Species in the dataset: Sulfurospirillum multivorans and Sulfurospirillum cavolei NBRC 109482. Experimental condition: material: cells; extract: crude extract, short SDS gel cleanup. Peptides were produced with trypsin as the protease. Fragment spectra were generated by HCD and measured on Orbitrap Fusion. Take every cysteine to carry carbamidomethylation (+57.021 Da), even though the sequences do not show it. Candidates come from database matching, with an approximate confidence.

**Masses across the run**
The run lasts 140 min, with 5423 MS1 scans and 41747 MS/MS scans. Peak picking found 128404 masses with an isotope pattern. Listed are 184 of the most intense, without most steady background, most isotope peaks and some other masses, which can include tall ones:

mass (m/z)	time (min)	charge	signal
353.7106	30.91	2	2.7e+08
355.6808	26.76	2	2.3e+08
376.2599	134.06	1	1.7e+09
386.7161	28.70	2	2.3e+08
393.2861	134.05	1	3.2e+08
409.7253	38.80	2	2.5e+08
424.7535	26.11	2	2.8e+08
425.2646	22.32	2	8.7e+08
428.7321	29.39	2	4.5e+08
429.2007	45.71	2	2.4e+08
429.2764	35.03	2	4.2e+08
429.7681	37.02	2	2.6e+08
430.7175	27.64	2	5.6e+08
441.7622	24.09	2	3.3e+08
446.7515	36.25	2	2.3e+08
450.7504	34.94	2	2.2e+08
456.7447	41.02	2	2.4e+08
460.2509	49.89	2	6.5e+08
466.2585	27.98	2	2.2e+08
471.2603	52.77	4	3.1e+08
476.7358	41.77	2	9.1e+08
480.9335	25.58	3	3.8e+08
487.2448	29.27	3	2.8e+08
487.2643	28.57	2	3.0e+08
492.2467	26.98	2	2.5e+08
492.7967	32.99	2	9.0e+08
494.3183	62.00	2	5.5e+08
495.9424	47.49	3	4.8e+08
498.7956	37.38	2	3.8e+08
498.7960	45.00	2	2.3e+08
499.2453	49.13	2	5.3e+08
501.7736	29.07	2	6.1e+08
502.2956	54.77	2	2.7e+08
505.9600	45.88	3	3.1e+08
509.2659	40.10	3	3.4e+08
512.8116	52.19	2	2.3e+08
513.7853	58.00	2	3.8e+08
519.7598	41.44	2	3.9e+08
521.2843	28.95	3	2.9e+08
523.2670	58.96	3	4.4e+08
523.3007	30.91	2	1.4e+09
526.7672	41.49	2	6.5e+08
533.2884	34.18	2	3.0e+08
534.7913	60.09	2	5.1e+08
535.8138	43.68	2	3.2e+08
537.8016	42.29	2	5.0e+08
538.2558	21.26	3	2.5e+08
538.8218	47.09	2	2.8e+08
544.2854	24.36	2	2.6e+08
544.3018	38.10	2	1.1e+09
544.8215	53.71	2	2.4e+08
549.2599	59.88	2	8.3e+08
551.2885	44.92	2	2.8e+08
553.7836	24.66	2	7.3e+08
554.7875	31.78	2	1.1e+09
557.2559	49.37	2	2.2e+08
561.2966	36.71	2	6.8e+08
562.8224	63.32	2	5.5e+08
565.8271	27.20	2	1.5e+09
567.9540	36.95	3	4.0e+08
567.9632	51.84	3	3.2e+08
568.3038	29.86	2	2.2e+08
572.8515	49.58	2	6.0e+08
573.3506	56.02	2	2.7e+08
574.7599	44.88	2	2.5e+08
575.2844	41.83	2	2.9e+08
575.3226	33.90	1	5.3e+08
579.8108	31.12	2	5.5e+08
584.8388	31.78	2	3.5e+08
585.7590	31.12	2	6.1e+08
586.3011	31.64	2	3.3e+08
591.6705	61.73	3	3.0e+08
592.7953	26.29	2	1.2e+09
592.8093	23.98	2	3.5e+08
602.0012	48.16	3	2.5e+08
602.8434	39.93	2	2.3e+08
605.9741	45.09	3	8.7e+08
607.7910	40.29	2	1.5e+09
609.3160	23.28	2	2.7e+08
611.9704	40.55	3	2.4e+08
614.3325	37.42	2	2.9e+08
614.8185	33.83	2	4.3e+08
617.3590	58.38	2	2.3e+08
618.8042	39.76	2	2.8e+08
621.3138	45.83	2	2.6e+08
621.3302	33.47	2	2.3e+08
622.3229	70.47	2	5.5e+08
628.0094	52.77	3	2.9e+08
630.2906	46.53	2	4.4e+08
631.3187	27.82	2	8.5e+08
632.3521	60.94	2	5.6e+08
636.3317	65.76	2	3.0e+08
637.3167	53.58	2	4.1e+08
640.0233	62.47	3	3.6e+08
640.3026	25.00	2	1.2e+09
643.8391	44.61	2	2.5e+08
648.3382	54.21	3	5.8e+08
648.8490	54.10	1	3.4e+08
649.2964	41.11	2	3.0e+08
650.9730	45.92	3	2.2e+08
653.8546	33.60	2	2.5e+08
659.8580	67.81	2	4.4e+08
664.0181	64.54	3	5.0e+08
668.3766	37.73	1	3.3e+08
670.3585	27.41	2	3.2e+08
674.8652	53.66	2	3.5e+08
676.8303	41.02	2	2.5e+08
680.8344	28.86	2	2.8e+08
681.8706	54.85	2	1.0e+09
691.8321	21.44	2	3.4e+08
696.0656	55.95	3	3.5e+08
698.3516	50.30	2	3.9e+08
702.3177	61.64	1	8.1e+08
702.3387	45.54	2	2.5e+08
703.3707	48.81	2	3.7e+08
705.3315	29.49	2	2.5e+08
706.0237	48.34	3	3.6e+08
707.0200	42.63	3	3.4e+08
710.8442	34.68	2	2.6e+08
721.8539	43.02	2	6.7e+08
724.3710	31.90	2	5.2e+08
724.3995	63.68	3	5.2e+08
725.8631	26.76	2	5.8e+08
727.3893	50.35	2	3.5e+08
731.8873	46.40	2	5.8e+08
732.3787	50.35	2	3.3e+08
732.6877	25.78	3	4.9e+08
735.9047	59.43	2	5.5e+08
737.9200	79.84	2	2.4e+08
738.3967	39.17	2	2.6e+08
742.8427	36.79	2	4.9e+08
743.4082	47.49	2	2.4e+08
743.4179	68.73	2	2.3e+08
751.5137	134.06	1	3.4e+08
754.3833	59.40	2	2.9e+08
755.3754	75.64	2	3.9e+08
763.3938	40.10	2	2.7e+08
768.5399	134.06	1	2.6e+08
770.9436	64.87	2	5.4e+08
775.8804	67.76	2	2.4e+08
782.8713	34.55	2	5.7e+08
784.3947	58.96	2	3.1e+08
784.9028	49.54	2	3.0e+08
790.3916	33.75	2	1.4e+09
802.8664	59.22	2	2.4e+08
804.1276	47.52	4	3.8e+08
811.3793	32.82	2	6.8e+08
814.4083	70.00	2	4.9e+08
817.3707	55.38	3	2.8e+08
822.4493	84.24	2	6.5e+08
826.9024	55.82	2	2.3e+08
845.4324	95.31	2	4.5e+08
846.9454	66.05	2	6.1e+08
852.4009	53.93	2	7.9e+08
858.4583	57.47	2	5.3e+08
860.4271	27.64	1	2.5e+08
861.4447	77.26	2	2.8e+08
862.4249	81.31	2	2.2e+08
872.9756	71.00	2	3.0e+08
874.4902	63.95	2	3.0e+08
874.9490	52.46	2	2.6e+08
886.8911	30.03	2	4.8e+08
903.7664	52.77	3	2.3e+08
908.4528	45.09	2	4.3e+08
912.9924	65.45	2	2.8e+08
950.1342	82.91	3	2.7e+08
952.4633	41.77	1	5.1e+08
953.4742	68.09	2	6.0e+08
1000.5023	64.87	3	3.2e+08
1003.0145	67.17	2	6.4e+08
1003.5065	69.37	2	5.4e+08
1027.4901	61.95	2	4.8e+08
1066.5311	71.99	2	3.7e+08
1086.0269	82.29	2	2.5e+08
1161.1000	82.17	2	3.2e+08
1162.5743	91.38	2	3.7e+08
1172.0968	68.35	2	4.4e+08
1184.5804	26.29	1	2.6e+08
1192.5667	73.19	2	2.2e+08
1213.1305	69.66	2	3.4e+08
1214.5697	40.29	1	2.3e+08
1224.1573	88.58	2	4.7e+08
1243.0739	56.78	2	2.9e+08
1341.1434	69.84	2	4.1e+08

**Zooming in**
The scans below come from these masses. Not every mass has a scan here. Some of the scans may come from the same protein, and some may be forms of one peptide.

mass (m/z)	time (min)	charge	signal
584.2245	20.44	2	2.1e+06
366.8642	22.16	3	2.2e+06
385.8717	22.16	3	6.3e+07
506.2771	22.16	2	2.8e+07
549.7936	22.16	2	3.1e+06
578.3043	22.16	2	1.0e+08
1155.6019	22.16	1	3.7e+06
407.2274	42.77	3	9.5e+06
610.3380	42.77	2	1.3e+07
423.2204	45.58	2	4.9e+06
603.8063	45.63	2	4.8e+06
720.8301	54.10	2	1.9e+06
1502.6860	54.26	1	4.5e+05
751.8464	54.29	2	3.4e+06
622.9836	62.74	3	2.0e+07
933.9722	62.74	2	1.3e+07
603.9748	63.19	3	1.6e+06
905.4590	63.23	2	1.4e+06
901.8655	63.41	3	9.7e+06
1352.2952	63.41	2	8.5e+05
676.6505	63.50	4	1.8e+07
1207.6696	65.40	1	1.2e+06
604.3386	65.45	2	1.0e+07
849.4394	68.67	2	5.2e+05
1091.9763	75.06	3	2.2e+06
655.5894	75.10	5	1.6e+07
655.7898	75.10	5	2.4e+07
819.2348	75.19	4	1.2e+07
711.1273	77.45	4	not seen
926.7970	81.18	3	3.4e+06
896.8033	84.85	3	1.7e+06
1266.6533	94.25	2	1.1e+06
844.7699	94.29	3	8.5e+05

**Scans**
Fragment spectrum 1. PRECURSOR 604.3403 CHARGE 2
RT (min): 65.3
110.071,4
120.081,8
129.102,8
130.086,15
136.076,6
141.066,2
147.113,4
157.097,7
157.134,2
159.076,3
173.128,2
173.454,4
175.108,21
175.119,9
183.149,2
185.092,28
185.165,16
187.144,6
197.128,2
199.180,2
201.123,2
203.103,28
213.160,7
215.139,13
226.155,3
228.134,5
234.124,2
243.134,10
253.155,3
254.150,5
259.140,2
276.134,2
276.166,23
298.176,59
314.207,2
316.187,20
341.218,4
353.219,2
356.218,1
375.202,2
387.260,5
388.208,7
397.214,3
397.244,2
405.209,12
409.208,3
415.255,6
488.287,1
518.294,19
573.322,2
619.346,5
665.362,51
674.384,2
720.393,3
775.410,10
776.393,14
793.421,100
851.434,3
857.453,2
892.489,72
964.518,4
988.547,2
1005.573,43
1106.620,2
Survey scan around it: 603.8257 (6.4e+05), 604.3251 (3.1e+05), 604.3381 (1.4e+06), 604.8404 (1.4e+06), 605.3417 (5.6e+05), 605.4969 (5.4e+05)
Peak labels: y_1 +R at 175.12; y_2 +T at 276.17; y_3 +E at 405.21; y_4 +L at 518.29; y_5 +F at 665.36; y_6 +Q at 793.42; y_6^2 at 397.21; y_7 +V at 892.49; y_8 +L at 1005.57; y_9 +T at 1106.62; b_2 +TT at 203.10; b_3 +L at 316.19; b_4 +V at 415.26; y_2-NH3 at 259.14; y_6-H2O at 775.41; y_6-NH3 at 776.39; y_6-H2O^2 at 388.21; y_8-NH3 at 988.55; b_2-H2O at 185.09; b_3-H2O at 298.18; b_4-H2O at 397.24; a_2 at 175.11; a_4 at 387.26; internal-LV-CO at 185.17; internal-TL-CO at 187.14; internal-TL-H2O at 197.13; internal-LV at 213.16; internal-TL at 215.14; internal-VQ at 228.13; internal-LE at 243.13; internal-QF at 276.13; internal-TLV at 314.21; internal-LVQ at 341.22; internal-VQF at 375.20; internal-LVQF at 488.29; F immonium at 120.08
Call: TTLVQFLETR (confidence 0.99)

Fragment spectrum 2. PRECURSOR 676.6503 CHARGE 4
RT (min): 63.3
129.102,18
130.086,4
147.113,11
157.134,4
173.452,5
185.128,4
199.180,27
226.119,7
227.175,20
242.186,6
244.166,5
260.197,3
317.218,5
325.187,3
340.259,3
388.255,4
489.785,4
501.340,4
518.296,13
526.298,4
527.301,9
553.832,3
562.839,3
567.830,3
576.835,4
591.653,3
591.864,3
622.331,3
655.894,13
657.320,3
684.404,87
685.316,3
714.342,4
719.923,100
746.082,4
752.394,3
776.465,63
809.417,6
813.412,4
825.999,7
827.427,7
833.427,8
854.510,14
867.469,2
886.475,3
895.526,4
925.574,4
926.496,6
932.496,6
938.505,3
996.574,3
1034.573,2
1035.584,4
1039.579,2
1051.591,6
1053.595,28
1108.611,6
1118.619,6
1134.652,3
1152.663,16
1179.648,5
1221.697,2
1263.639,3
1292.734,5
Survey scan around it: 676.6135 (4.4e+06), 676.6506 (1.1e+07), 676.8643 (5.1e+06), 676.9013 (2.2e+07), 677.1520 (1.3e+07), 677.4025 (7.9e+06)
Peak labels: y_1 +K at 147.11; y_2 +I at 260.20; y_3 +G at 317.22; y_4 +A at 388.26; y_5 +L at 501.34; y_9 at 925.57; y_11^2 +TR at 591.86; y_13^2 +GA at 655.89; y_14^2 +G at 684.40; y_15^2 +A at 719.92; y_16^2 +I at 776.47; y_17^2 +V at 826.00; y_18^2 +G at 854.51; y_22^2 at 1034.57; y_24^2 +PA at 1118.62; y_24^3 at 746.08; b_2 +II at 227.18; b_3 +L at 340.26; b_9 at 895.53; b_10 +T at 996.57; b_11 +G at 1053.60; b_11^2 at 527.30; b_12 +V at 1152.66; b_12^2 at 576.84; y_1-H2O at 129.10; y_1-NH3 at 130.09; y_2-H2O at 242.19; b_10-H2O^2 at 489.79; b_11-H2O at 1035.58; b_11-H2O^2 at 518.30; b_12-H2O at 1134.65; b_12-H2O^2 at 567.83; a_2 at 199.18; internal-IA-CO at 157.13; internal-IA at 185.13
Call: IILKPASDGTGVIAGGATRPVVELAGIK (confidence 0.99)

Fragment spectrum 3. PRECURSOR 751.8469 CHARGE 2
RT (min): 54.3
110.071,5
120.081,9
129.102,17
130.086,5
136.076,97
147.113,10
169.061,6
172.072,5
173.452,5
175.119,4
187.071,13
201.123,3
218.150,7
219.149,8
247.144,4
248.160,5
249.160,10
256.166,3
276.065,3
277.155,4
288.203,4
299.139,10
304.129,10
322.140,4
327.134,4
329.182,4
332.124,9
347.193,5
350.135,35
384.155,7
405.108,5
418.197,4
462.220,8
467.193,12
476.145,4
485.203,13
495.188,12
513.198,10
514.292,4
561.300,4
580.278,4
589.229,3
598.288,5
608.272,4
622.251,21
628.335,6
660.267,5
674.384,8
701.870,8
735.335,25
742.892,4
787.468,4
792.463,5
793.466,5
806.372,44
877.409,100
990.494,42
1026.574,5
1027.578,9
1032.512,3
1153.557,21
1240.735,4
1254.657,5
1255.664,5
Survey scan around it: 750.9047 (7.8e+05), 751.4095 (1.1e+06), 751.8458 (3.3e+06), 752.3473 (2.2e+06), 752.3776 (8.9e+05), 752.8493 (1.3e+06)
Peak labels: y_1 +K at 147.11; y_2 +A at 218.15; y_3 +E at 347.19; y_4 +D at 462.22; y_5 +C at 622.25; y_6 +L at 735.34; y_7 +A at 806.37; y_8 +A at 877.41; y_9 +I at 990.49; y_10 +Y at 1153.56; b_2 +EG at 187.07; b_3 +Y at 350.14; b_4 +Y at 513.20; y_1-H2O at 129.10; y_1-NH3 at 130.09; y_2-NH3 at 201.12; y_3-H2O at 329.18; b_2-H2O at 169.06; b_3-H2O at 332.12; b_4-H2O at 495.19; b_5-H2O at 608.27; a_3 at 322.14; a_4 at 485.20; internal-YI-CO at 249.16; internal-IAA at 256.17; internal-CD at 276.07; internal-YI at 277.16; internal-YY-CO at 299.14; internal-YY at 327.13; internal-GYY at 384.16; internal-CDE at 405.11; internal-CDEA at 476.15; Y immonium at 136.08
Call: EGYYIAALCDEAK (confidence 0.99)

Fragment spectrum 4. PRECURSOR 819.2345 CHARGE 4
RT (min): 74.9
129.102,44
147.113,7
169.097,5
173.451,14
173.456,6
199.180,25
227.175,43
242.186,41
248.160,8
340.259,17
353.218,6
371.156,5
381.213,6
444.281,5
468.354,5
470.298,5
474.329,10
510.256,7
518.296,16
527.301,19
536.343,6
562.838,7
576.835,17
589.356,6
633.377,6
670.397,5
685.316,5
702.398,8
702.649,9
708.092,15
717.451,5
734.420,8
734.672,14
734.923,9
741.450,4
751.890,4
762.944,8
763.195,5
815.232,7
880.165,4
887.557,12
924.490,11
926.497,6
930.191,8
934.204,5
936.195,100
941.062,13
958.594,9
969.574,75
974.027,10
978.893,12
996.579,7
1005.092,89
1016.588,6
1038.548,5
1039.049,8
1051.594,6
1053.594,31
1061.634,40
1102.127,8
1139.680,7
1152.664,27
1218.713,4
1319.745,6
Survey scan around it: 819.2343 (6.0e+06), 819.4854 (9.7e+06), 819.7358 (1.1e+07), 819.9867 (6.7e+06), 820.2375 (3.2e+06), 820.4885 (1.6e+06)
Against scan 2, this peptide measures about 570.34 Da heavier. The peaks in common include that scan's b_2, b_3, b_10, b_11, b_11^2, b_12, b_12^2 and y_1. Shifted by that mass, divided by the ion's charge: scan 2's y_3 to 887.56 (y_8 here), y_4 to 958.59 (y_9 here), y_13^2 to 941.06 (y_18^2 here), y_14^2 to 969.57 (y_19^2 here), y_15^2 to 1005.09 (y_20^2 here).
Peak labels: y_1 +K at 147.11; y_2 +T at 248.16; y_4 +IL at 474.33; y_5 +D at 589.36; y_6 +K at 717.45; y_8 +GI at 887.56; y_8^2 at 444.28; y_9 +A at 958.59; y_10^2 +L at 536.34; y_18^2 at 941.06; y_19^2 +G at 969.57; y_20^2 +A at 1005.09; y_20^3 at 670.40; y_21^2 +I at 1061.63; y_21^3 at 708.09; y_23^2 +GV at 1139.68; y_25^2 +GT at 1218.71; y_27^2 +SD at 1319.75; y_27^3 at 880.17; y_29^3 +PA at 936.20; y_30^3 +K at 978.89; y_30^4 at 734.42; y_31^3 +L at 1016.59; b_2 +II at 227.18; b_3 +L at 340.26; b_4 +K at 468.35; b_10 at 996.58; b_11 +G at 1053.59; b_11^2 at 527.30; b_12 +V at 1152.66; b_12^2 at 576.84; b_13^2 +I at 633.38; b_23^2 at 1102.13; b_29^3 at 934.20; y_1-H2O at 129.10; b_11-H2O^2 at 518.30; a_2 at 199.18; internal-PA at 169.10; internal-LK at 242.19; internal-PASD at 371.16; internal-IKDI at 470.30; y_30^4 13C at 734.67; y_30^4 13C2 at 734.92
Call: IILKPASDGTGVIAGGATRPVVELAGIKDILTK (confidence 0.99)

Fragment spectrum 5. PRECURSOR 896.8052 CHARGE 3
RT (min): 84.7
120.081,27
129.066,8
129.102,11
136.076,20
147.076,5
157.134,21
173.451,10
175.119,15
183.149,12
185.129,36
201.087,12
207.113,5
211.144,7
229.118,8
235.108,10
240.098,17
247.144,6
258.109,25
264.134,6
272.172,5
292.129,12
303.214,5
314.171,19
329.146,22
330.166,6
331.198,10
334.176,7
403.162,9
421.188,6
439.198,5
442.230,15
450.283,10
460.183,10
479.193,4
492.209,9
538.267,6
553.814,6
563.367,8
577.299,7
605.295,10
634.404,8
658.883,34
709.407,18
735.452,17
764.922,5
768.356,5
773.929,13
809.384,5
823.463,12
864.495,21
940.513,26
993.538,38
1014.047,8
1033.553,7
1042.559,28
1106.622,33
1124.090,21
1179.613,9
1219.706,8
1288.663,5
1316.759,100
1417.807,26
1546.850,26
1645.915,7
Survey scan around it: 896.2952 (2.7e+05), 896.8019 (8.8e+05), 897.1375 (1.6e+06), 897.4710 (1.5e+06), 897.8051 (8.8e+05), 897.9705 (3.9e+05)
Peak labels: y_1 +R at 175.12; y_2 +K at 303.21; y_3 +F at 450.28; y_4 +L at 563.37; y_5 +A at 634.40; y_6 +T at 735.45; y_7 +E at 864.50; y_8 +E at 993.54; y_9 +L at 1106.62; y_9^2 at 553.81; y_10 +I at 1219.71; y_11 +P at 1316.76; y_11^2 at 658.88; y_12 +T at 1417.81; y_12^2 at 709.41; y_13 +E at 1546.85; y_13^2 at 773.93; y_14 +V at 1645.92; y_14^2 at 823.46; y_16^2 +SF at 940.51; y_17^2 +F at 1014.05; y_18^2 +G at 1042.56; y_19^2 +Y at 1124.09; b_2 +IA at 185.13; b_3 +E at 314.17; b_4 +Q at 442.23; b_5 +Y at 605.30; b_7 +GF at 809.38; y_13-H2O^2 at 764.92; y_18-H2O^2 at 1033.55; y_20-NH3^2 at 1179.61; a_2 at 157.13; a_5 at 577.30; internal-PI-CO at 183.15; internal-AE at 201.09; internal-FS-CO at 207.11; internal-PI at 211.14; internal-VE at 229.12; internal-FS at 235.11; internal-EQ-H2O at 240.10; internal-FV at 247.14; internal-EQ at 258.11; internal-QY-CO at 264.13; internal-QY at 292.13; internal-AEQ at 329.15; internal-VET at 330.17; internal-SFV at 334.18; internal-GFSF at 439.20; internal-AEQY at 492.21; F immonium at 120.08; Y immonium at 136.08
Call: IAEQYGFSFVETPILEETALFKR (confidence 0.99)

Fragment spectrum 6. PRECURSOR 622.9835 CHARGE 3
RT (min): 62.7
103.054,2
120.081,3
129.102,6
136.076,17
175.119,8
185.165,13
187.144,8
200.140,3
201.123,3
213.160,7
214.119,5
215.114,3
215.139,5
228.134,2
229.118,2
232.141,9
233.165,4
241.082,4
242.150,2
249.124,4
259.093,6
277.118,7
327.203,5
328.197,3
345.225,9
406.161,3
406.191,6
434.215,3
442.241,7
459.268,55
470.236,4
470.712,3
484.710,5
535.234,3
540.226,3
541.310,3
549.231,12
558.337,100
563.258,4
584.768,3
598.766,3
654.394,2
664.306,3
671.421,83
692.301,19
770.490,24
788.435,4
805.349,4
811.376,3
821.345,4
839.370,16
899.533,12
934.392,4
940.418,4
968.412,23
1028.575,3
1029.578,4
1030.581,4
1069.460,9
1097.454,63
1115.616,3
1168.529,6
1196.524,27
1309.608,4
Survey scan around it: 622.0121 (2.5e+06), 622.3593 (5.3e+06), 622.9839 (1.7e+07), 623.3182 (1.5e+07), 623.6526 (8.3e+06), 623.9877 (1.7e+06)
Peak labels: y_1 +R at 175.12; y_2 +G at 232.14; y_3 +I at 345.23; y_4 +N at 459.27; y_5 +V at 558.34; y_6 +I at 671.42; y_7 +V at 770.49; y_8 +E at 899.53; y_9 +E at 1028.58; b_3 +YNR at 434.22; b_4 +E at 563.26; b_5 +E at 692.30; b_6 +F at 839.37; b_7 +E at 968.41; b_7^2 at 484.71; b_8 +E at 1097.45; b_8^2 at 549.23; b_9 +V at 1196.52; b_9^2 at 598.77; b_10 +I at 1309.61; y_2-NH3 at 215.11; y_3-NH3 at 328.20; y_4-NH3 at 442.24; y_5-NH3 at 541.31; y_6-NH3 at 654.39; b_8-H2O^2 at 540.23; a_5 at 664.31; a_6 at 811.38; a_7 at 940.42; a_8 at 1069.46; a_9 at 1168.53; internal-VI-CO at 185.17; internal-NI-CO at 200.14; internal-EV-CO at 201.12; internal-VI at 213.16; internal-VN at 214.12; internal-NI at 228.13; internal-EV at 229.12; internal-EE-H2O at 241.08; internal-EF-CO at 249.12; internal-EE at 259.09; internal-EF at 277.12; internal-IVN at 327.20; internal-EEF at 406.16; F immonium at 120.08; Y immonium at 136.08
Call: YNREEFEEVIVNIGR (confidence 0.99)

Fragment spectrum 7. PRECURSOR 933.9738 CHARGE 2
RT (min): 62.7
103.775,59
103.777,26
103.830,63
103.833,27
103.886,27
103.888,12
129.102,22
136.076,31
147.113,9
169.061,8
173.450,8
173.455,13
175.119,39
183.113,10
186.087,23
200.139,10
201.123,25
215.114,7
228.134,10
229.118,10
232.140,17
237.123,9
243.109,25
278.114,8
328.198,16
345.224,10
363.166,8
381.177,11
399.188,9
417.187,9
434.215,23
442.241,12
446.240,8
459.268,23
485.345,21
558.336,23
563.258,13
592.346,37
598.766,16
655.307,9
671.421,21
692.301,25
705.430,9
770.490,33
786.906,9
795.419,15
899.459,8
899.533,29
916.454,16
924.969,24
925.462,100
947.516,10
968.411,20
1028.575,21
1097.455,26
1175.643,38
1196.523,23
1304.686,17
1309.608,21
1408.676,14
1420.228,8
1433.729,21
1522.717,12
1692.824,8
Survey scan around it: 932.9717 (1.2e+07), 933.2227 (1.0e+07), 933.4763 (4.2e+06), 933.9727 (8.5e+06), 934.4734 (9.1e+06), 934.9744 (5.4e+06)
The same neutral mass as scan 6, at another charge and at about the same time. Recurring here: scan 6's y_2, y_3, y_4, y_5, y_6, y_7, y_8 and y_9.
Peak labels: y_1 +R at 175.12; y_2 +G at 232.14; y_3 +I at 345.22; y_4 +N at 459.27; y_5 +V at 558.34; y_6 +I at 671.42; y_7 +V at 770.49; y_8 +E at 899.53; y_9 +E at 1028.58; y_10 +F at 1175.64; y_11 +E at 1304.69; y_12 +E at 1433.73; y_13^2 +R at 795.42; b_2 +YN at 278.11; b_3 +R at 434.22; b_4 +E at 563.26; b_5 +E at 692.30; b_7 +FE at 968.41; b_8 +E at 1097.46; b_9 +V at 1196.52; b_9^2 at 598.77; b_10 +I at 1309.61; b_10^2 at 655.31; b_11 +V at 1408.68; b_12 +N at 1522.72; b_14 +IG at 1692.82; y_2-NH3 at 215.11; y_3-NH3 at 328.20; y_4-NH3 at 442.24; y_13-NH3^2 at 786.91; b_3-NH3 at 417.19; parent-H2O^2 at 924.97; parent-NH3^2 at 925.46; internal-NI-CO at 200.14; internal-EV-CO at 201.12; internal-NI at 228.13; internal-EV at 229.12; Y immonium at 136.08
Call: YNREEFEEVIVNIGR (confidence 0.99)

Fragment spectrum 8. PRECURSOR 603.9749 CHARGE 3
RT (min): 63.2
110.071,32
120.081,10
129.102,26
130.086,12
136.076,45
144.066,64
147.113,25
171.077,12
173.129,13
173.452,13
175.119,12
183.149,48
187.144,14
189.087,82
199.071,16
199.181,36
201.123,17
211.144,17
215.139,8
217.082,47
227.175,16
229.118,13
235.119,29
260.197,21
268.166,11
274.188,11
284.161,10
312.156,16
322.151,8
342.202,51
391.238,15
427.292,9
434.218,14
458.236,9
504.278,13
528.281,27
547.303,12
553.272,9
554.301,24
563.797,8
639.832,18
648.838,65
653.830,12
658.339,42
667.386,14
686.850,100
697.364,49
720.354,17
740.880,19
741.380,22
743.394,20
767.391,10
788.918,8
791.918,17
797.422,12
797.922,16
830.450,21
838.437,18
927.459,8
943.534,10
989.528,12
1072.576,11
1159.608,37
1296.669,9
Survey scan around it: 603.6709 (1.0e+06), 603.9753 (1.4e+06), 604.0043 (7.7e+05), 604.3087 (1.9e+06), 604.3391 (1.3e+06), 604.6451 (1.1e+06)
Peak labels: y_1 +K at 147.11; y_2 +I at 260.20; y_3 +M at 391.24; y_4 +Y at 554.30; y_5 +L at 667.39; y_6 +Y at 830.45; y_7 +I at 943.53; y_8 +E at 1072.58; y_9 +S at 1159.61; y_10 +H at 1296.67; y_10^2 at 648.84; y_11^2 +P at 697.36; y_12^2 +S at 740.88; y_13^2 +L at 797.42; b_2 +DT at 217.08; y_1-H2O at 129.10; y_1-NH3 at 130.09; y_8-NH3^2 at 528.28; y_10-H2O^2 at 639.83; b_2-H2O at 199.07; b_3-H2O at 312.16; a_2 at 189.09; internal-LS-CO at 173.13; internal-TL-CO at 187.14; internal-LS at 201.12; internal-TL at 215.14; internal-PH at 235.12; internal-SPH at 322.15; H immonium at 110.07; Y immonium at 136.08; y_12^2 13C at 741.38; y_13^2 13C at 797.92
Call: DTLSPHSEIYLYMIK (confidence 0.99)

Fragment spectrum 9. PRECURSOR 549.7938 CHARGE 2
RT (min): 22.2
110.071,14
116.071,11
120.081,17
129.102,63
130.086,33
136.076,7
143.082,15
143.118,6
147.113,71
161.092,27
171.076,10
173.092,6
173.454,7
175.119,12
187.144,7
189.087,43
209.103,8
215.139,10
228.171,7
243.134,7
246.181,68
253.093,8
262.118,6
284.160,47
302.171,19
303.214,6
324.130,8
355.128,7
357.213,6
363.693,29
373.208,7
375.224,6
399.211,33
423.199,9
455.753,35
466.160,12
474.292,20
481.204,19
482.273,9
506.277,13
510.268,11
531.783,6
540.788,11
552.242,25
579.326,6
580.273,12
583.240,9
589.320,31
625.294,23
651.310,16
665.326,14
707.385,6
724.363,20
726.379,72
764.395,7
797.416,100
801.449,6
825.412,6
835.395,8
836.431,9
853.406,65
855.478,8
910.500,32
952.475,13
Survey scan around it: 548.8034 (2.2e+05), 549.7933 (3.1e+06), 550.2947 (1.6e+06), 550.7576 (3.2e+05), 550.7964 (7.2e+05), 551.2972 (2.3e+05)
Peak labels: y_1 +K at 147.11; y_2 +V at 246.18; y_3 +E at 375.22; y_4 +V at 474.29; y_5 +D at 589.32; y_6 +H at 726.38; y_6^2 at 363.69; y_7 +A at 797.42; y_7^2 at 399.21; y_8 +I at 910.50; y_8^2 at 455.75; y_9^2 +T at 506.28; b_2 +ST at 189.09; b_3 +I at 302.17; b_4 +A at 373.21; b_5 +H at 510.27; b_6 +D at 625.29; b_7 +V at 724.36; b_8 +E at 853.41; b_9 +V at 952.48; y_1-H2O at 129.10; y_1-NH3 at 130.09; y_2-H2O at 228.17; y_3-H2O at 357.21; b_2-H2O at 171.08; b_3-H2O at 284.16; b_8-H2O at 835.40; a_2 at 161.09; a_5 at 482.27; a_8 at 825.41; parent-H2O^2 at 540.79; internal-TI-CO at 187.14; internal-AH at 209.10; internal-TI at 215.14; internal-HD at 253.09; internal-AHD at 324.13; internal-AHDV at 423.20; internal-HDVE at 481.20; H immonium at 110.07
Call: STIAHDVEVK (confidence 0.99)

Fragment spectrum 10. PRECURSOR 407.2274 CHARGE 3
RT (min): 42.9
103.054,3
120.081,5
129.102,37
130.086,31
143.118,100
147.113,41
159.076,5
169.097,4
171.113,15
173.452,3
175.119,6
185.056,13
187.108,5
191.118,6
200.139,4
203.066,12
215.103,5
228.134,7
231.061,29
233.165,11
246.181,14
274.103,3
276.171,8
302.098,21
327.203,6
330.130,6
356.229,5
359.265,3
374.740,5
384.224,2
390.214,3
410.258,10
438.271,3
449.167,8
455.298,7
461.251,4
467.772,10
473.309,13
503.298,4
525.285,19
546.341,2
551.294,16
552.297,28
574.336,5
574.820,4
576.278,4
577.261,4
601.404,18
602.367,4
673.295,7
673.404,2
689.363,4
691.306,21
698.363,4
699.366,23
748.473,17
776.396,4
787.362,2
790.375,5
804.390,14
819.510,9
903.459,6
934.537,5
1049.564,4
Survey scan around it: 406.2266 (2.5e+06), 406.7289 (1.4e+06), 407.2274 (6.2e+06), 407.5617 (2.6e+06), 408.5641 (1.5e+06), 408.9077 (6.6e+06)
Peak labels: y_1 +K at 147.11; y_2 +V at 246.18; y_3 +I at 359.27; y_4 +N at 473.31; y_5 +K at 601.40; y_6 +F at 748.47; y_6^2 at 374.74; y_7 +A at 819.51; y_7^2 at 410.26; y_8 +D at 934.54; y_8^2 at 467.77; y_9 +D at 1049.56; y_9^2 at 525.29; y_10^2 +V at 574.82; b_2 +AV at 171.11; y_1-H2O at 129.10; y_1-NH3 at 130.09; y_4-H2O at 455.30; a_2 at 143.12; internal-VD-CO at 187.11; internal-NI-CO at 200.14; internal-DD-CO at 203.07; internal-VD at 215.10; internal-NI at 228.13; internal-DD at 231.06; internal-FK at 276.17; internal-DDA at 302.10; internal-NIV at 327.20; internal-VDD at 330.13; internal-KNI at 356.23; internal-FKN at 390.21; internal-DDAF at 449.17; internal-AFKN at 461.25; internal-FKNI at 503.30; F immonium at 120.08
Call: AVDDAFKNIVK (confidence 0.99)

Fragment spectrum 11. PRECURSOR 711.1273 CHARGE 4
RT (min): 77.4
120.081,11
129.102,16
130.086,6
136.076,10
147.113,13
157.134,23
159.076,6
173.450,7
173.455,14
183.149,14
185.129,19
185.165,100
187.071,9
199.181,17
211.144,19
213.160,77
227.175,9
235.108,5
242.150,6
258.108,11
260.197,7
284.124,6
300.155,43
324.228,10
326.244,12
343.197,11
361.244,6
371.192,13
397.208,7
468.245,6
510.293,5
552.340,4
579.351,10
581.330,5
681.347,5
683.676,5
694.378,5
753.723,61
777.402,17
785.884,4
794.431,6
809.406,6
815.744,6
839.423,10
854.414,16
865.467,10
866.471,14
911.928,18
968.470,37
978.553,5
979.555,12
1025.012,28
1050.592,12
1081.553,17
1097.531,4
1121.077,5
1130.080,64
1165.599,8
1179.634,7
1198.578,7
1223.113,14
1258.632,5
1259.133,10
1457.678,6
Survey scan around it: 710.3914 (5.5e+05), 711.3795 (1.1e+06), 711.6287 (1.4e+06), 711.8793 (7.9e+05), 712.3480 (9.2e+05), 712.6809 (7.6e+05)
Peak labels: y_1 +K at 147.11; y_2 +L at 260.20; y_3 +T at 361.24; y_5 +FA at 579.35; y_6 +D at 694.38; y_7 +D at 809.41; y_9 +CK at 1097.53; y_10 +T at 1198.58; y_12 +CV at 1457.68; y_13^2 +L at 785.88; y_14^2 +H at 854.41; y_15^2 +D at 911.93; y_16^2 +I at 968.47; y_17^2 +I at 1025.01; y_17^3 at 683.68; y_18^2 +L at 1081.55; y_19^2 +P at 1130.08; y_19^3 at 753.72; y_20^2 +A at 1165.60; y_20^3 at 777.40; y_21^2 +D at 1223.11; y_21^3 at 815.74; y_22^2 +A at 1258.63; y_22^3 at 839.42; b_2 +VL at 213.16; b_3 +L at 326.24; y_1-H2O at 129.10; y_1-NH3 at 130.09; y_19-H2O^2 at 1121.08; a_2 at 185.17; internal-LA-CO at 157.13; internal-AD-CO at 159.08; internal-PL-CO at 183.15; internal-LA at 185.13; internal-AD at 187.07; internal-LL-CO at 199.18; internal-PL at 211.14; internal-LL at 227.18; internal-ADA at 258.11; internal-DAP at 284.12; internal-LAD at 300.16; internal-PLI at 324.23; internal-DAPL at 397.21; internal-PLIID at 552.34; F immonium at 120.08; y_22^2 13C at 1259.13
Call: VLLADAPLIIDHLCVTCKDDFATLK (confidence 0.99)
Probably co-isolated: AGLEALAILEEYK (2+, m/z 710.39): b_3 at 242.15; b_4 at 371.19; y_5 at 681.35; y_6 at 794.43; y_7 at 865.47; y_8 at 978.55

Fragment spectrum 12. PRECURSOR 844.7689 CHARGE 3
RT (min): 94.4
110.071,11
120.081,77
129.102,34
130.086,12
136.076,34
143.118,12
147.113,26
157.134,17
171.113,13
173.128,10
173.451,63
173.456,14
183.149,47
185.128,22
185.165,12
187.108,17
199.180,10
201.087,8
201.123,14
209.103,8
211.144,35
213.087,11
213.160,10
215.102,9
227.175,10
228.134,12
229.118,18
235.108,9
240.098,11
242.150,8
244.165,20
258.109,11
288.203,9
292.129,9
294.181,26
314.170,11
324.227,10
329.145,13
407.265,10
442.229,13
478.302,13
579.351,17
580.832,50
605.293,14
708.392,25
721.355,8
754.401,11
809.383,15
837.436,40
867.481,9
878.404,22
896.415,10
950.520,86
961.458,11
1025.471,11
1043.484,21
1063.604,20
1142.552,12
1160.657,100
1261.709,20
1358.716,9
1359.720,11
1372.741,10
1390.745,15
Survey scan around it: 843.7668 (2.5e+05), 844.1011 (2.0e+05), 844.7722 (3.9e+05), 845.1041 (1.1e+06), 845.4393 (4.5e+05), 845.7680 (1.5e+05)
Relative to scan 5, this peptide measures about 156.11 Da lighter. Recurring here: that scan's b_2, b_3, b_4, b_5 and b_7. Moved by the same mass: that scan's y_3 to 294.18 (y_2 here), y_4 to 407.27 (y_3 here), y_5 to 478.30 (y_4 here), y_6 to 579.35 (y_5 here), y_7 to 708.39 (y_6 here).
Peak labels: y_1 +K at 147.11; y_2 +F at 294.18; y_3 +L at 407.27; y_4 +A at 478.30; y_5 +T at 579.35; y_6 +E at 708.39; y_7 +E at 837.44; y_8 +L at 950.52; y_9 +I at 1063.60; y_10 +P at 1160.66; y_10^2 at 580.83; y_11 +T at 1261.71; y_12 +E at 1390.75; b_2 +IA at 185.13; b_3 +E at 314.17; b_4 +Q at 442.23; b_5 +Y at 605.29; b_7 +GF at 809.38; b_8 +S at 896.42; b_9 +F at 1043.48; b_10 +V at 1142.55; y_1-H2O at 129.10; y_1-NH3 at 130.09; y_12-H2O at 1372.74; b_8-H2O at 878.40; b_9-H2O at 1025.47; a_2 at 157.13; internal-PI-CO at 183.15; internal-IL-CO at 199.18; internal-AE at 201.09; internal-VE-CO at 201.12; internal-PI at 211.14; internal-IL at 227.18; internal-VE at 229.12; internal-FS at 235.11; internal-EQ-H2O at 240.10; internal-EQ at 258.11; internal-QY at 292.13; internal-PIL at 324.23; internal-AEQ at 329.15; F immonium at 120.08; Y immonium at 136.08
Call: IAEQYGFSFVETPILEETALFK (confidence 0.99)

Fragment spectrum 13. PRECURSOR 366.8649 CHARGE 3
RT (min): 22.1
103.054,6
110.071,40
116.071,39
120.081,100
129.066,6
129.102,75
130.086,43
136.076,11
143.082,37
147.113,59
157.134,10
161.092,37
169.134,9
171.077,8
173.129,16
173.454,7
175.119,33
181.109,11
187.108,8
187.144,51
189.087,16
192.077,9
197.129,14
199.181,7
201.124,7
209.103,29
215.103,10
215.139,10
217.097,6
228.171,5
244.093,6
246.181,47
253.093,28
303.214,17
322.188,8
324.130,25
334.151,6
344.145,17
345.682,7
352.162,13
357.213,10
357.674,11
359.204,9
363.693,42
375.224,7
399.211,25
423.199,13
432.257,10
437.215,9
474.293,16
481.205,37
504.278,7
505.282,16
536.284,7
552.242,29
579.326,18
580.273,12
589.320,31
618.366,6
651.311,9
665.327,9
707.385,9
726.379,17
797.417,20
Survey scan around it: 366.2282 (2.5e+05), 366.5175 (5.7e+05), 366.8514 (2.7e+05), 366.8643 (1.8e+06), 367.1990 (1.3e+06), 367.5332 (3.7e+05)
Same neutral mass as scan 9, in a different charge state and at about the same time. The peaks in common include scan 9's y_2, y_3, y_4, y_5, y_6, y_6^2, y_7 and y_7^2.
Peak labels: y_1 +K at 147.11; y_2 +V at 246.18; y_3 +E at 375.22; y_4 +V at 474.29; y_5 +D at 589.32; y_6 +H at 726.38; y_6^2 at 363.69; y_7 +A at 797.42; y_7^2 at 399.21; b_2 +ST at 189.09; y_1-H2O at 129.10; y_1-NH3 at 130.09; y_2-H2O at 228.17; y_3-H2O at 357.21; b_2-H2O at 171.08; a_2 at 161.09; internal-IAH at 322.19; internal-AHD at 324.13; internal-DVE at 344.15; internal-HDV at 352.16; internal-AHDV at 423.20; internal-IAHD at 437.22; internal-HDVE at 481.21; H immonium at 110.07
Call: STIAHDVEVK (confidence 0.99)

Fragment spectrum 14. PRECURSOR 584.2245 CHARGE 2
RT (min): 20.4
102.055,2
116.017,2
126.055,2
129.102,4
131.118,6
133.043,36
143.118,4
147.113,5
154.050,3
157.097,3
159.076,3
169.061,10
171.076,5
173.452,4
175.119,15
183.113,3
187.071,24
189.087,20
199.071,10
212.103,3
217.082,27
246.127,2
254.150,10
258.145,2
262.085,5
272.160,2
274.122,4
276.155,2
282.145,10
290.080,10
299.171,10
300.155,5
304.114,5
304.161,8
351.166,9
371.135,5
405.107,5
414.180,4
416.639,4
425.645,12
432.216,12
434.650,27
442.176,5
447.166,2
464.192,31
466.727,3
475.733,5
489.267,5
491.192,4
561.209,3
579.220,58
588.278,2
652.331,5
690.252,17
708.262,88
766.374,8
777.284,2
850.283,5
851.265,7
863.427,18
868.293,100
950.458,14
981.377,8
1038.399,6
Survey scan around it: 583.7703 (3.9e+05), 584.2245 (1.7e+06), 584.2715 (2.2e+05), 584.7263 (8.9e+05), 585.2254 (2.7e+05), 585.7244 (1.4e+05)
Peak labels: y_1 +R at 175.12; y_2 +E at 304.16; y_3 +C at 464.19; y_4 +D at 579.22; y_5 +E at 708.26; y_6 +C at 868.29; y_6^2 at 434.65; y_7 +L at 981.38; y_7^2 at 491.19; y_8 +G at 1038.40; b_2 +EG at 187.07; b_3 +L at 300.16; y_3-NH3 at 447.17; y_4-H2O at 561.21; y_5-H2O at 690.25; y_6-H2O at 850.28; y_6-NH3 at 851.27; y_6-H2O^2 at 425.65; b_2-H2O at 169.06; b_3-H2O at 282.15; b_4-H2O at 442.18; a_1 at 102.06; a_2 at 159.08; a_3 at 272.16; internal-LC-CO at 246.13; internal-CE-CO at 262.09; internal-LC at 274.12; internal-CE at 290.08; internal-CED at 405.11; C(cam) immonium at 133.04
Call: EGLCEDCER (confidence 0.99)

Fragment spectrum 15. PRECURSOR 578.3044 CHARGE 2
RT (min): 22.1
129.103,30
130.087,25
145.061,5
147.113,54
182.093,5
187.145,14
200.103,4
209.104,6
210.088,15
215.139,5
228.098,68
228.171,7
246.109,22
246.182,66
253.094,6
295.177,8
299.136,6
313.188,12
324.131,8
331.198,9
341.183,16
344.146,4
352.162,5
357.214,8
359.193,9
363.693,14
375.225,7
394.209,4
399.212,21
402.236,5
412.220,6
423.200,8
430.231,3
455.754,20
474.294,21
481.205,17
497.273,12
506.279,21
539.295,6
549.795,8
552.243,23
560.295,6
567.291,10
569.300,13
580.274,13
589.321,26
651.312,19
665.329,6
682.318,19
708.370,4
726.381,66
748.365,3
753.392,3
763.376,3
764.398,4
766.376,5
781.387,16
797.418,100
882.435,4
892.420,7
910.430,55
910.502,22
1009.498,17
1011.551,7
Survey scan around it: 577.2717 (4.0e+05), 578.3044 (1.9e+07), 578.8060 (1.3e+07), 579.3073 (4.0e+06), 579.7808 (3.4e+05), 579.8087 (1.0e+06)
Compared with scan 9, the neutral mass is about 57.02 Da heavier. The two peak together, so the shorter may have broken off the longer in the ion source. Recurring here: scan 9's y_5, y_6, y_6^2, y_7, y_7^2, y_8, y_8^2 and y_9^2. Shifted by that mass: scan 9's b_2 to 246.11 (b_3 here), b_3 to 359.19 (b_4 here), b_4 to 430.23 (b_5 here), b_5 to 567.29 (b_6 here), b_6 to 682.32 (b_7 here).
Peak labels: y_1 +K at 147.11; y_2 +V at 246.18; y_3 +E at 375.23; y_4 +V at 474.29; y_5 +D at 589.32; y_6 +H at 726.38; y_6^2 at 363.69; y_7 +A at 797.42; y_7^2 at 399.21; y_8 +I at 910.50; y_8^2 at 455.75; y_9 +T at 1011.55; y_9^2 at 506.28; y_10^2 +S at 549.80; b_2 +GS at 145.06; b_3 +T at 246.11; b_4 +I at 359.19; b_5 +A at 430.23; b_6 +H at 567.29; b_7 +D at 682.32; b_8 +V at 781.39; b_9 +E at 910.43; b_10 +V at 1009.50; y_1-H2O at 129.10; y_1-NH3 at 130.09; y_2-H2O at 228.17; y_3-H2O at 357.21; y_6-H2O at 708.37; y_9-H2O^2 at 497.27; b_3-H2O at 228.10; b_4-H2O at 341.18; b_5-H2O at 412.22; b_8-H2O at 763.38; b_9-H2O at 892.42; a_4 at 331.20; a_5 at 402.24; a_6 at 539.30; a_8 at 753.39; a_9 at 882.44; parent-H2O^2 at 569.30; internal-TI-CO at 187.15; internal-AH at 209.10; internal-TI at 215.14; internal-HD at 253.09; internal-AHD at 324.13; internal-DVE at 344.15; internal-HDV at 352.16; internal-AHDV at 423.20; internal-HDVE at 481.21
Call: GSTIAHDVEVK (confidence 0.99)

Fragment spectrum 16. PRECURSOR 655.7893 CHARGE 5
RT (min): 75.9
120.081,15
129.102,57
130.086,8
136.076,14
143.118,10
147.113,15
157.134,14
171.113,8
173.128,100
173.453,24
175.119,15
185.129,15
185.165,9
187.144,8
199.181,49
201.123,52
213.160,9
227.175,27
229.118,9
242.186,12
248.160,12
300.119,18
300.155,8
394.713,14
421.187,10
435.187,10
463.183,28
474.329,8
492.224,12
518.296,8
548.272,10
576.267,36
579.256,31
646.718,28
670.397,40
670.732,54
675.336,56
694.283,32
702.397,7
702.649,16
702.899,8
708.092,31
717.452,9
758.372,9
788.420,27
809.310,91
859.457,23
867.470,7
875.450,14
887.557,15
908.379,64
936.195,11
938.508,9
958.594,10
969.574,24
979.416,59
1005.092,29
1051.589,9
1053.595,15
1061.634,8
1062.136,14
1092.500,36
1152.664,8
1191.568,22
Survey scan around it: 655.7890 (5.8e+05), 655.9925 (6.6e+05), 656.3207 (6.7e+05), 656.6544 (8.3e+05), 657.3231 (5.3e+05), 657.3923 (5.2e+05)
Peak labels: y_1 +K at 147.11; y_2 +T at 248.16; y_4 +IL at 474.33; y_6 +KD at 717.45; y_8 +GI at 887.56; y_9 +A at 958.59; y_19^2 at 969.57; y_19^3 at 646.72; y_20^2 +A at 1005.09; y_20^3 at 670.40; y_21^2 +I at 1061.63; y_21^3 at 708.09; y_29^3 at 936.20; b_2 +II at 227.18; b_11 at 1053.60; b_12 +V at 1152.66; y_1-H2O at 129.10; y_1-NH3 at 130.09; b_11-H2O^2 at 518.30; a_2 at 199.18; y_20^3 13C at 670.73; y_21^2 13C at 1062.14
Call: IILKPASDGTGVIAGGATRPVVELAGIKDILTK at M+1 (confidence 0.90)

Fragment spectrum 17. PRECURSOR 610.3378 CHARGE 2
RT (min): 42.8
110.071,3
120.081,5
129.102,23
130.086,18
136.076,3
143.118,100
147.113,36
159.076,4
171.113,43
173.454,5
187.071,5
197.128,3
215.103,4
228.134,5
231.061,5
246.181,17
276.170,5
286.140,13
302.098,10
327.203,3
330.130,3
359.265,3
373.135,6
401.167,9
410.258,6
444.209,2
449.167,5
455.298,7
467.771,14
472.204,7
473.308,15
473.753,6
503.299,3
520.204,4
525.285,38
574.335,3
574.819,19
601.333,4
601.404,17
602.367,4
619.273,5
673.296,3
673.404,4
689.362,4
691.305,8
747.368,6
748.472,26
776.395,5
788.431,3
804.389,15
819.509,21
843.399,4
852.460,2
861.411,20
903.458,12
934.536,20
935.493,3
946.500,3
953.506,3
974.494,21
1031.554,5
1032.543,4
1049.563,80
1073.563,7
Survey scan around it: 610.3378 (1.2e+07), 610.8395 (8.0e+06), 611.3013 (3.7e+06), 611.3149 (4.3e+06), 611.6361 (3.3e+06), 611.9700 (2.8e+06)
The same neutral mass as scan 10, at another charge and at about the same time. Shared peaks include scan 10's y_6, y_7, y_7^2, y_8, y_8^2, y_9, y_9^2 and y_10^2.
Peak labels: y_1 +K at 147.11; y_2 +V at 246.18; y_3 +I at 359.27; y_4 +N at 473.31; y_5 +K at 601.40; y_6 +F at 748.47; y_7 +A at 819.51; y_7^2 at 410.26; y_8 +D at 934.54; y_8^2 at 467.77; y_9 +D at 1049.56; y_9^2 at 525.29; y_10^2 +V at 574.82; b_2 +AV at 171.11; b_3 +D at 286.14; b_4 +D at 401.17; b_5 +A at 472.20; b_6 +F at 619.27; b_7 +K at 747.37; b_8 +N at 861.41; b_9 +I at 974.49; b_10 +V at 1073.56; y_1-H2O at 129.10; y_1-NH3 at 130.09; y_4-H2O at 455.30; y_9-H2O at 1031.55; y_9-NH3 at 1032.54; b_8-H2O at 843.40; a_2 at 143.12; a_5 at 444.21; a_9 at 946.50; parent-H2O^2 at 601.33; internal-DA-CO at 159.08; internal-DA at 187.07; internal-VD at 215.10; internal-NI at 228.13; internal-DD at 231.06; internal-FK at 276.17; internal-DDA at 302.10; internal-NIV at 327.20; internal-VDD at 330.13; internal-DDAF at 449.17; internal-FKNI at 503.30; F immonium at 120.08
Call: AVDDAFKNIVK (confidence 0.99)

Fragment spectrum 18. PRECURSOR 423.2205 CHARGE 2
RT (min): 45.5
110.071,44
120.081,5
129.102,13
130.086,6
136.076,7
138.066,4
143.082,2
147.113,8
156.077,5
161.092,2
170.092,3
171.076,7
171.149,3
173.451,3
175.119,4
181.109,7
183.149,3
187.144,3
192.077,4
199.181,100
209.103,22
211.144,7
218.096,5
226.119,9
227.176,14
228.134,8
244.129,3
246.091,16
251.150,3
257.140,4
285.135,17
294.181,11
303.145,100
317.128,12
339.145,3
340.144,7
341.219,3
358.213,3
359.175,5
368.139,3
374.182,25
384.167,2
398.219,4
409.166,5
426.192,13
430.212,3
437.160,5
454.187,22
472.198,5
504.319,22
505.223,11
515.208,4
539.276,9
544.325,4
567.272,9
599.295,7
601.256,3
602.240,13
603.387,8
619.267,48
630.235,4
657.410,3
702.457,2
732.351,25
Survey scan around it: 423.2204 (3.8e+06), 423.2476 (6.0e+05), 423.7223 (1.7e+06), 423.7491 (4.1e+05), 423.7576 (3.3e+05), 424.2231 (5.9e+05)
Peak labels: y_2 +HF at 303.15; y_3 +A at 374.18; y_4 +M at 505.22; y_5 +N at 619.27; y_6 +I at 732.35; b_2 +II at 227.18; b_3 +N at 341.22; y_2-H2O at 285.14; y_5-NH3 at 602.24; a_2 at 199.18; internal-AH-CO at 181.11; internal-AH at 209.10; internal-NM-CO at 218.10; internal-IN at 228.13; internal-NM at 246.09; internal-NMA at 317.13; internal-MAH at 340.14; internal-INM at 359.18; internal-INMA at 430.21; internal-NMAH at 454.19; H immonium at 110.07; F immonium at 120.08
Call: IINMAHF (confidence 0.99)
Probably co-isolated: GSVVPLFK (2+, m/z 423.76): y_1 at 147.11; b_3 at 244.13; y_2 at 294.18; y_4 at 504.32; y_5 at 603.39; y_6 at 702.46

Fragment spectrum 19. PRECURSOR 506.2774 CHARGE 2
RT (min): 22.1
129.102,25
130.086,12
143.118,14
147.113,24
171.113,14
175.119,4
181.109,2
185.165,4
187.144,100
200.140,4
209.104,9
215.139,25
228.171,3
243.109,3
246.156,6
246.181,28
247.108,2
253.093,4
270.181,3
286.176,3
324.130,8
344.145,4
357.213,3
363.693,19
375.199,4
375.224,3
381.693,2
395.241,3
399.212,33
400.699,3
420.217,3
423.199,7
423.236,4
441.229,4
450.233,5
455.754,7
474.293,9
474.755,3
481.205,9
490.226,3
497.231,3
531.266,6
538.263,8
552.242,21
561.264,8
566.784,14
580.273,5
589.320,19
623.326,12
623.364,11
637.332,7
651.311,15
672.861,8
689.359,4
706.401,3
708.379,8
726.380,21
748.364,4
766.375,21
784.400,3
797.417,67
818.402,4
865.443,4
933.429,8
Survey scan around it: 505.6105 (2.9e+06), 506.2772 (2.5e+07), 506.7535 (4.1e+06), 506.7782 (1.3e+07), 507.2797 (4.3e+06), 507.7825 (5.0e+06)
Relative to scan 13, the neutral mass is about 87.03 Da lighter. The two peak together, so the shorter may have broken off the longer in the ion source. Shared peaks include that scan's y_2, y_3, y_4, y_5, y_6, y_6^2, y_7 and y_7^2.
Peak labels: y_1 +K at 147.11; y_2 +V at 246.18; y_3 +E at 375.22; y_4 +V at 474.29; y_5 +D at 589.32; y_6 +H at 726.38; y_6^2 at 363.69; y_7 +A at 797.42; y_7^2 at 399.21; y_8^2 +I at 455.75; b_2 +TI at 215.14; b_3 +A at 286.18; b_4 +H at 423.24; b_5 +D at 538.26; b_6 +V at 637.33; b_7 +E at 766.38; b_8 +V at 865.44; y_1-H2O at 129.10; y_1-NH3 at 130.09; y_2-H2O at 228.17; y_3-H2O at 357.21; b_7-H2O at 748.36; a_2 at 187.14; a_4 at 395.24; internal-AH-CO at 181.11; internal-AH at 209.10; internal-HD at 253.09; internal-AHD at 324.13; internal-DVE at 344.15; internal-AHDV at 423.20; internal-HDVE at 481.21
Call: TIAHDVEVK (confidence 0.99)

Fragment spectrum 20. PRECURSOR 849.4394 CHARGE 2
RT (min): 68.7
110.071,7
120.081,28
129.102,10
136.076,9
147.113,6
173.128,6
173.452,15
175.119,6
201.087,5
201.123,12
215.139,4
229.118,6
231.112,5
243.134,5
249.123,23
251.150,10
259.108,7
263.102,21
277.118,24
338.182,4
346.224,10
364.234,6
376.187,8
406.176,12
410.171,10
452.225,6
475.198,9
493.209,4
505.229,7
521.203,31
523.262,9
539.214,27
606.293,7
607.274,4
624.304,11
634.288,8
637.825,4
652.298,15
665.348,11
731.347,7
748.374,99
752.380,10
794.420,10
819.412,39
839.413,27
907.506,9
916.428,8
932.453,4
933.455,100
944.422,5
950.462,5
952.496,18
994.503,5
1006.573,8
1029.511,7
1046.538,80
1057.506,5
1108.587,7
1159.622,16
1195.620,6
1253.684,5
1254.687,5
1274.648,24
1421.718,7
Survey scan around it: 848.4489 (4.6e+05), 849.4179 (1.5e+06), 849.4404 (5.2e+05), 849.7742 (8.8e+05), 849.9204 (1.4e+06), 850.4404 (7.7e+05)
Peak labels: no assignments
Call: not identified
Some peaks fit a peptide that may have been co-isolated: EFFDIINAPQANRY (2+, m/z 849.42): b_2 at 277.12; y_2 at 338.18; y_3 at 452.23; y_4 at 523.26; b_4 at 539.21; b_5 at 652.30; y_6 at 748.37; y_7 at 819.41; y_8 at 933.46; b_8 at 950.46; y_9 at 1046.54; y_10 at 1159.62; y_11 at 1274.65; y_12 at 1421.72

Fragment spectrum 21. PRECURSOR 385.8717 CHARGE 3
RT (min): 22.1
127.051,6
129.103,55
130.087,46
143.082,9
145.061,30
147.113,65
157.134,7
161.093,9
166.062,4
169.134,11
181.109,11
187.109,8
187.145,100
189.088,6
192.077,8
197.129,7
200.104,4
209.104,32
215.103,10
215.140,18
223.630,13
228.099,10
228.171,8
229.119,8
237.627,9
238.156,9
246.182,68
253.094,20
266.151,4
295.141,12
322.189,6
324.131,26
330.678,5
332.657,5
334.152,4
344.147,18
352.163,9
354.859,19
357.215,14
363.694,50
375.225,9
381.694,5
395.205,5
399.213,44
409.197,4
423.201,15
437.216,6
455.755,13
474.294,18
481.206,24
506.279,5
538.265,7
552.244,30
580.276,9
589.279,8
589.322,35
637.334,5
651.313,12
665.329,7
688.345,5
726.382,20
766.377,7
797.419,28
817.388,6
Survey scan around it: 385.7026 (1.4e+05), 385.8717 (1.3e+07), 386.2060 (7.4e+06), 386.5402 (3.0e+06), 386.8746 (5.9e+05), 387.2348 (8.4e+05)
Same neutral mass as scan 15, in a different charge state and at about the same time. The peaks in common include scan 15's y_4, y_5, y_6, y_6^2, y_7, y_7^2, y_8^2 and y_9^2.
Peak labels: y_1 +K at 147.11; y_2 +V at 246.18; y_3 +E at 375.23; y_4 +V at 474.29; y_5 +D at 589.32; y_6 +H at 726.38; y_6^2 at 363.69; y_7 +A at 797.42; y_7^2 at 399.21; y_8^2 +I at 455.76; y_9^2 +T at 506.28; b_2 +GS at 145.06; y_1-H2O at 129.10; y_1-NH3 at 130.09; y_2-H2O at 228.17; y_3-H2O at 357.22; b_2-H2O at 127.05; b_3-H2O at 228.10; b_7-H2O^2 at 332.66; internal-ST-CO at 161.09; internal-AH-CO at 181.11; internal-DV-CO at 187.11; internal-TI-CO at 187.15; internal-ST at 189.09; internal-TI-H2O at 197.13; internal-AH at 209.10; internal-DV at 215.10; internal-TI at 215.14; internal-VE at 229.12; internal-HD at 253.09; internal-IAH at 322.19; internal-AHD at 324.13; internal-DVE at 344.15; internal-HDV at 352.16; internal-AHDV at 423.20; internal-IAHD at 437.22; internal-HDVE at 481.21
Call: GSTIAHDVEVK (confidence 0.99)

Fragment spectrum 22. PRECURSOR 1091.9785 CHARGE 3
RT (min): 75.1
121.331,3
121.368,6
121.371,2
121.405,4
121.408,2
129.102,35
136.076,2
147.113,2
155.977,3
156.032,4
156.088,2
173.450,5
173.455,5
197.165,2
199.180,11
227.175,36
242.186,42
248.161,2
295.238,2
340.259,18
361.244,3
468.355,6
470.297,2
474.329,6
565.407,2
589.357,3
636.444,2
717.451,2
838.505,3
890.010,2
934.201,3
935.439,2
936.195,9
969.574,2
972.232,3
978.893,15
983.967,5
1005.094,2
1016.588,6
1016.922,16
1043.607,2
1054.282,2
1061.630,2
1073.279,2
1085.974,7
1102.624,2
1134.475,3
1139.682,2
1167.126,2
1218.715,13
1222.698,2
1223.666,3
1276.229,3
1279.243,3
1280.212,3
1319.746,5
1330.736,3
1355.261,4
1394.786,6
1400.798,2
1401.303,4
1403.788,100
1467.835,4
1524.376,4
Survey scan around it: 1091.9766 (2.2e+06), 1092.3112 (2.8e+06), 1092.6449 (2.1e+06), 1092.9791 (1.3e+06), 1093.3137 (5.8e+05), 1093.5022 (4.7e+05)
Same neutral mass as scan 4, in a different charge state and at about the same time. The peaks in common include that scan's y_19^2, y_20^2, y_21^2, y_23^2, y_25^2, y_27^2, y_30^3 and y_31^3.
Peak labels: y_1 +K at 147.11; y_2 +T at 248.16; y_3 +L at 361.24; y_4 +I at 474.33; y_5 +D at 589.36; y_6 +K at 717.45; y_19^2 at 969.57; y_20^2 +A at 1005.09; y_21^2 +I at 1061.63; y_23^2 +GV at 1139.68; y_25^2 +GT at 1218.72; y_26^2 +D at 1276.23; y_27^2 +S at 1319.75; y_28^2 +A at 1355.26; y_29^2 +P at 1403.79; y_30^2 +K at 1467.84; y_30^3 at 978.89; y_31^2 +L at 1524.38; y_31^3 at 1016.59; y_32^3 +I at 1054.28; b_2 +II at 227.18; b_3 +L at 340.26; b_4 +K at 468.36; b_5 +P at 565.41; b_6 +A at 636.44; b_8 +SD at 838.51; b_19^2 at 890.01; b_26^2 at 1222.70; b_27^2 +I at 1279.24; b_29^2 +KD at 1400.80; y_1-H2O at 129.10; y_29-H2O^2 at 1394.79; a_2 at 199.18; parent-H2O^3 at 1085.97; internal-LK at 242.19; internal-IKDI at 470.30; y_31^3 13C at 1016.92; b_29^2 13C at 1401.30
Call: IILKPASDGTGVIAGGATRPVVELAGIKDILTK (confidence 0.99)

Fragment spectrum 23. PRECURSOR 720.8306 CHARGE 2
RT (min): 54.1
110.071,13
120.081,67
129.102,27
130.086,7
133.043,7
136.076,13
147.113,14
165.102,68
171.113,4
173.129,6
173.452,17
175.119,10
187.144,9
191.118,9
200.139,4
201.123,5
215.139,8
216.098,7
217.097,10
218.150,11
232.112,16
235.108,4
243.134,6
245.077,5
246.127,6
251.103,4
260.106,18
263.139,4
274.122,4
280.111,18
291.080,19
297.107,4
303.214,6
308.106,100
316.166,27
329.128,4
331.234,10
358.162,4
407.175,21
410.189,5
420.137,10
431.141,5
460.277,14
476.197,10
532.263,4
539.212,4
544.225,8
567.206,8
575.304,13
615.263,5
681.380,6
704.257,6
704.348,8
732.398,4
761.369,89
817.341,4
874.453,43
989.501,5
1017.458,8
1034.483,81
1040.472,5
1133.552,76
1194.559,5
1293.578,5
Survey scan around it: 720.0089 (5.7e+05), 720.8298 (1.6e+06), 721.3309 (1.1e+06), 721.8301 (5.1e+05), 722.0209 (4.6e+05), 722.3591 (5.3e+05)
Peak labels: y_1 +K at 147.11; y_2 +A at 218.15; y_3 +L at 331.23; y_4 +E at 460.28; y_5 +D at 575.30; y_6 +E at 704.35; y_7 +G at 761.37; y_8 +I at 874.45; y_9 +C at 1034.48; y_10 +V at 1133.55; y_11 +C at 1293.58; b_2 +FC at 308.11; b_3 +V at 407.18; b_4 +C at 567.21; y_1-H2O at 129.10; y_1-NH3 at 130.09; y_2-H2O at 200.14; y_2-NH3 at 201.12; y_9-NH3 at 1017.46; a_2 at 280.11; a_4 at 539.21; internal-IG at 171.11; internal-EL-CO at 215.14; internal-CV-CO at 232.11; internal-EL at 243.13; internal-ED at 245.08; internal-CI-CO at 246.13; internal-CV at 260.11; internal-CI at 274.12; internal-DEL at 358.16; internal-CVC at 420.14; internal-GEDE at 431.14; F immonium at 120.08; C(cam) immonium at 133.04
Call: FCVCIGEDELAK (confidence 0.99)

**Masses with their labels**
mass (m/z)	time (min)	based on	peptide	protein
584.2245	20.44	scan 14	EGLCEDCER	hisS
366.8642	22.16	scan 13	STIAHDVEVK	rpsE
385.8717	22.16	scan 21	GSTIAHDVEVK	rpsE
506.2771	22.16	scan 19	TIAHDVEVK	rpsE
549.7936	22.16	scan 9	STIAHDVEVK	rpsE
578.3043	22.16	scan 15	GSTIAHDVEVK	rpsE
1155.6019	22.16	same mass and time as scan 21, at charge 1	GSTIAHDVEVK	rpsE
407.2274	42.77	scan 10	AVDDAFKNIVK	rpsE
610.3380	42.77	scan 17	AVDDAFKNIVK	rpsE
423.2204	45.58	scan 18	IINMAHF	hisS
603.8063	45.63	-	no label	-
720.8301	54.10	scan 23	FCVCIGEDELAK	hisS
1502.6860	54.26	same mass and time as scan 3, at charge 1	EGYYIAALCDEAK	hisS
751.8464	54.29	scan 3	EGYYIAALCDEAK	hisS
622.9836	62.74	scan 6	YNREEFEEVIVNIGR	rpsE
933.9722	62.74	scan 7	YNREEFEEVIVNIGR	rpsE
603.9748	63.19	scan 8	DTLSPHSEIYLYMIK	hisS
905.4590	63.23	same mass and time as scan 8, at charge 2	DTLSPHSEIYLYMIK	hisS
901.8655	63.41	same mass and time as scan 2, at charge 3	IILKPASDGTGVIAGGATRPVVELAGIK	rpsE
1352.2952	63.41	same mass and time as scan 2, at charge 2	IILKPASDGTGVIAGGATRPVVELAGIK	rpsE
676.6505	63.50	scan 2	IILKPASDGTGVIAGGATRPVVELAGIK	rpsE
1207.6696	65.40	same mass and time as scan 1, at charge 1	TTLVQFLETR	hisS
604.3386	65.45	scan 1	TTLVQFLETR	hisS
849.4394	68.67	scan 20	no label	-
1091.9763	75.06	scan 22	IILKPASDGTGVIAGGATRPVVELAGIKDILTK	rpsE
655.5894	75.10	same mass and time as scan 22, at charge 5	IILKPASDGTGVIAGGATRPVVELAGIKDILTK	rpsE
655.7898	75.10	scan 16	IILKPASDGTGVIAGGATRPVVELAGIKDILTK at M+1	rpsE
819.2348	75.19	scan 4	IILKPASDGTGVIAGGATRPVVELAGIKDILTK	rpsE
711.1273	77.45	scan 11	VLLADAPLIIDHLCVTCKDDFATLK	hisS
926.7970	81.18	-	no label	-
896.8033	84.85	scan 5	IAEQYGFSFVETPILEETALFKR	hisS
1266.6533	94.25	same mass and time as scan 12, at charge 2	IAEQYGFSFVETPILEETALFK	hisS
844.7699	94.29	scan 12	IAEQYGFSFVETPILEETALFK	hisS

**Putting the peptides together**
- Scans 1, 3, 5, 8, 11, 12, 14, 18 and 23: 9 peptides of Histidine--tRNA ligase (hisS, A0AA86DZV1). These scans cover residues 10-24, 29-51, 175-193, 212-236, 319-331, 370-381 and 396-402 of its 402 residues.
- Scans 2, 4, 6, 7, 9, 10, 13, 15, 16, 17, 19, 21 and 22: 7 peptides of Small ribosomal subunit protein uS5 (rpsE, A0AA86DZ31). These scans cover residues 4-18, 61-71, 76-86 and 92-124 of its 147 residues.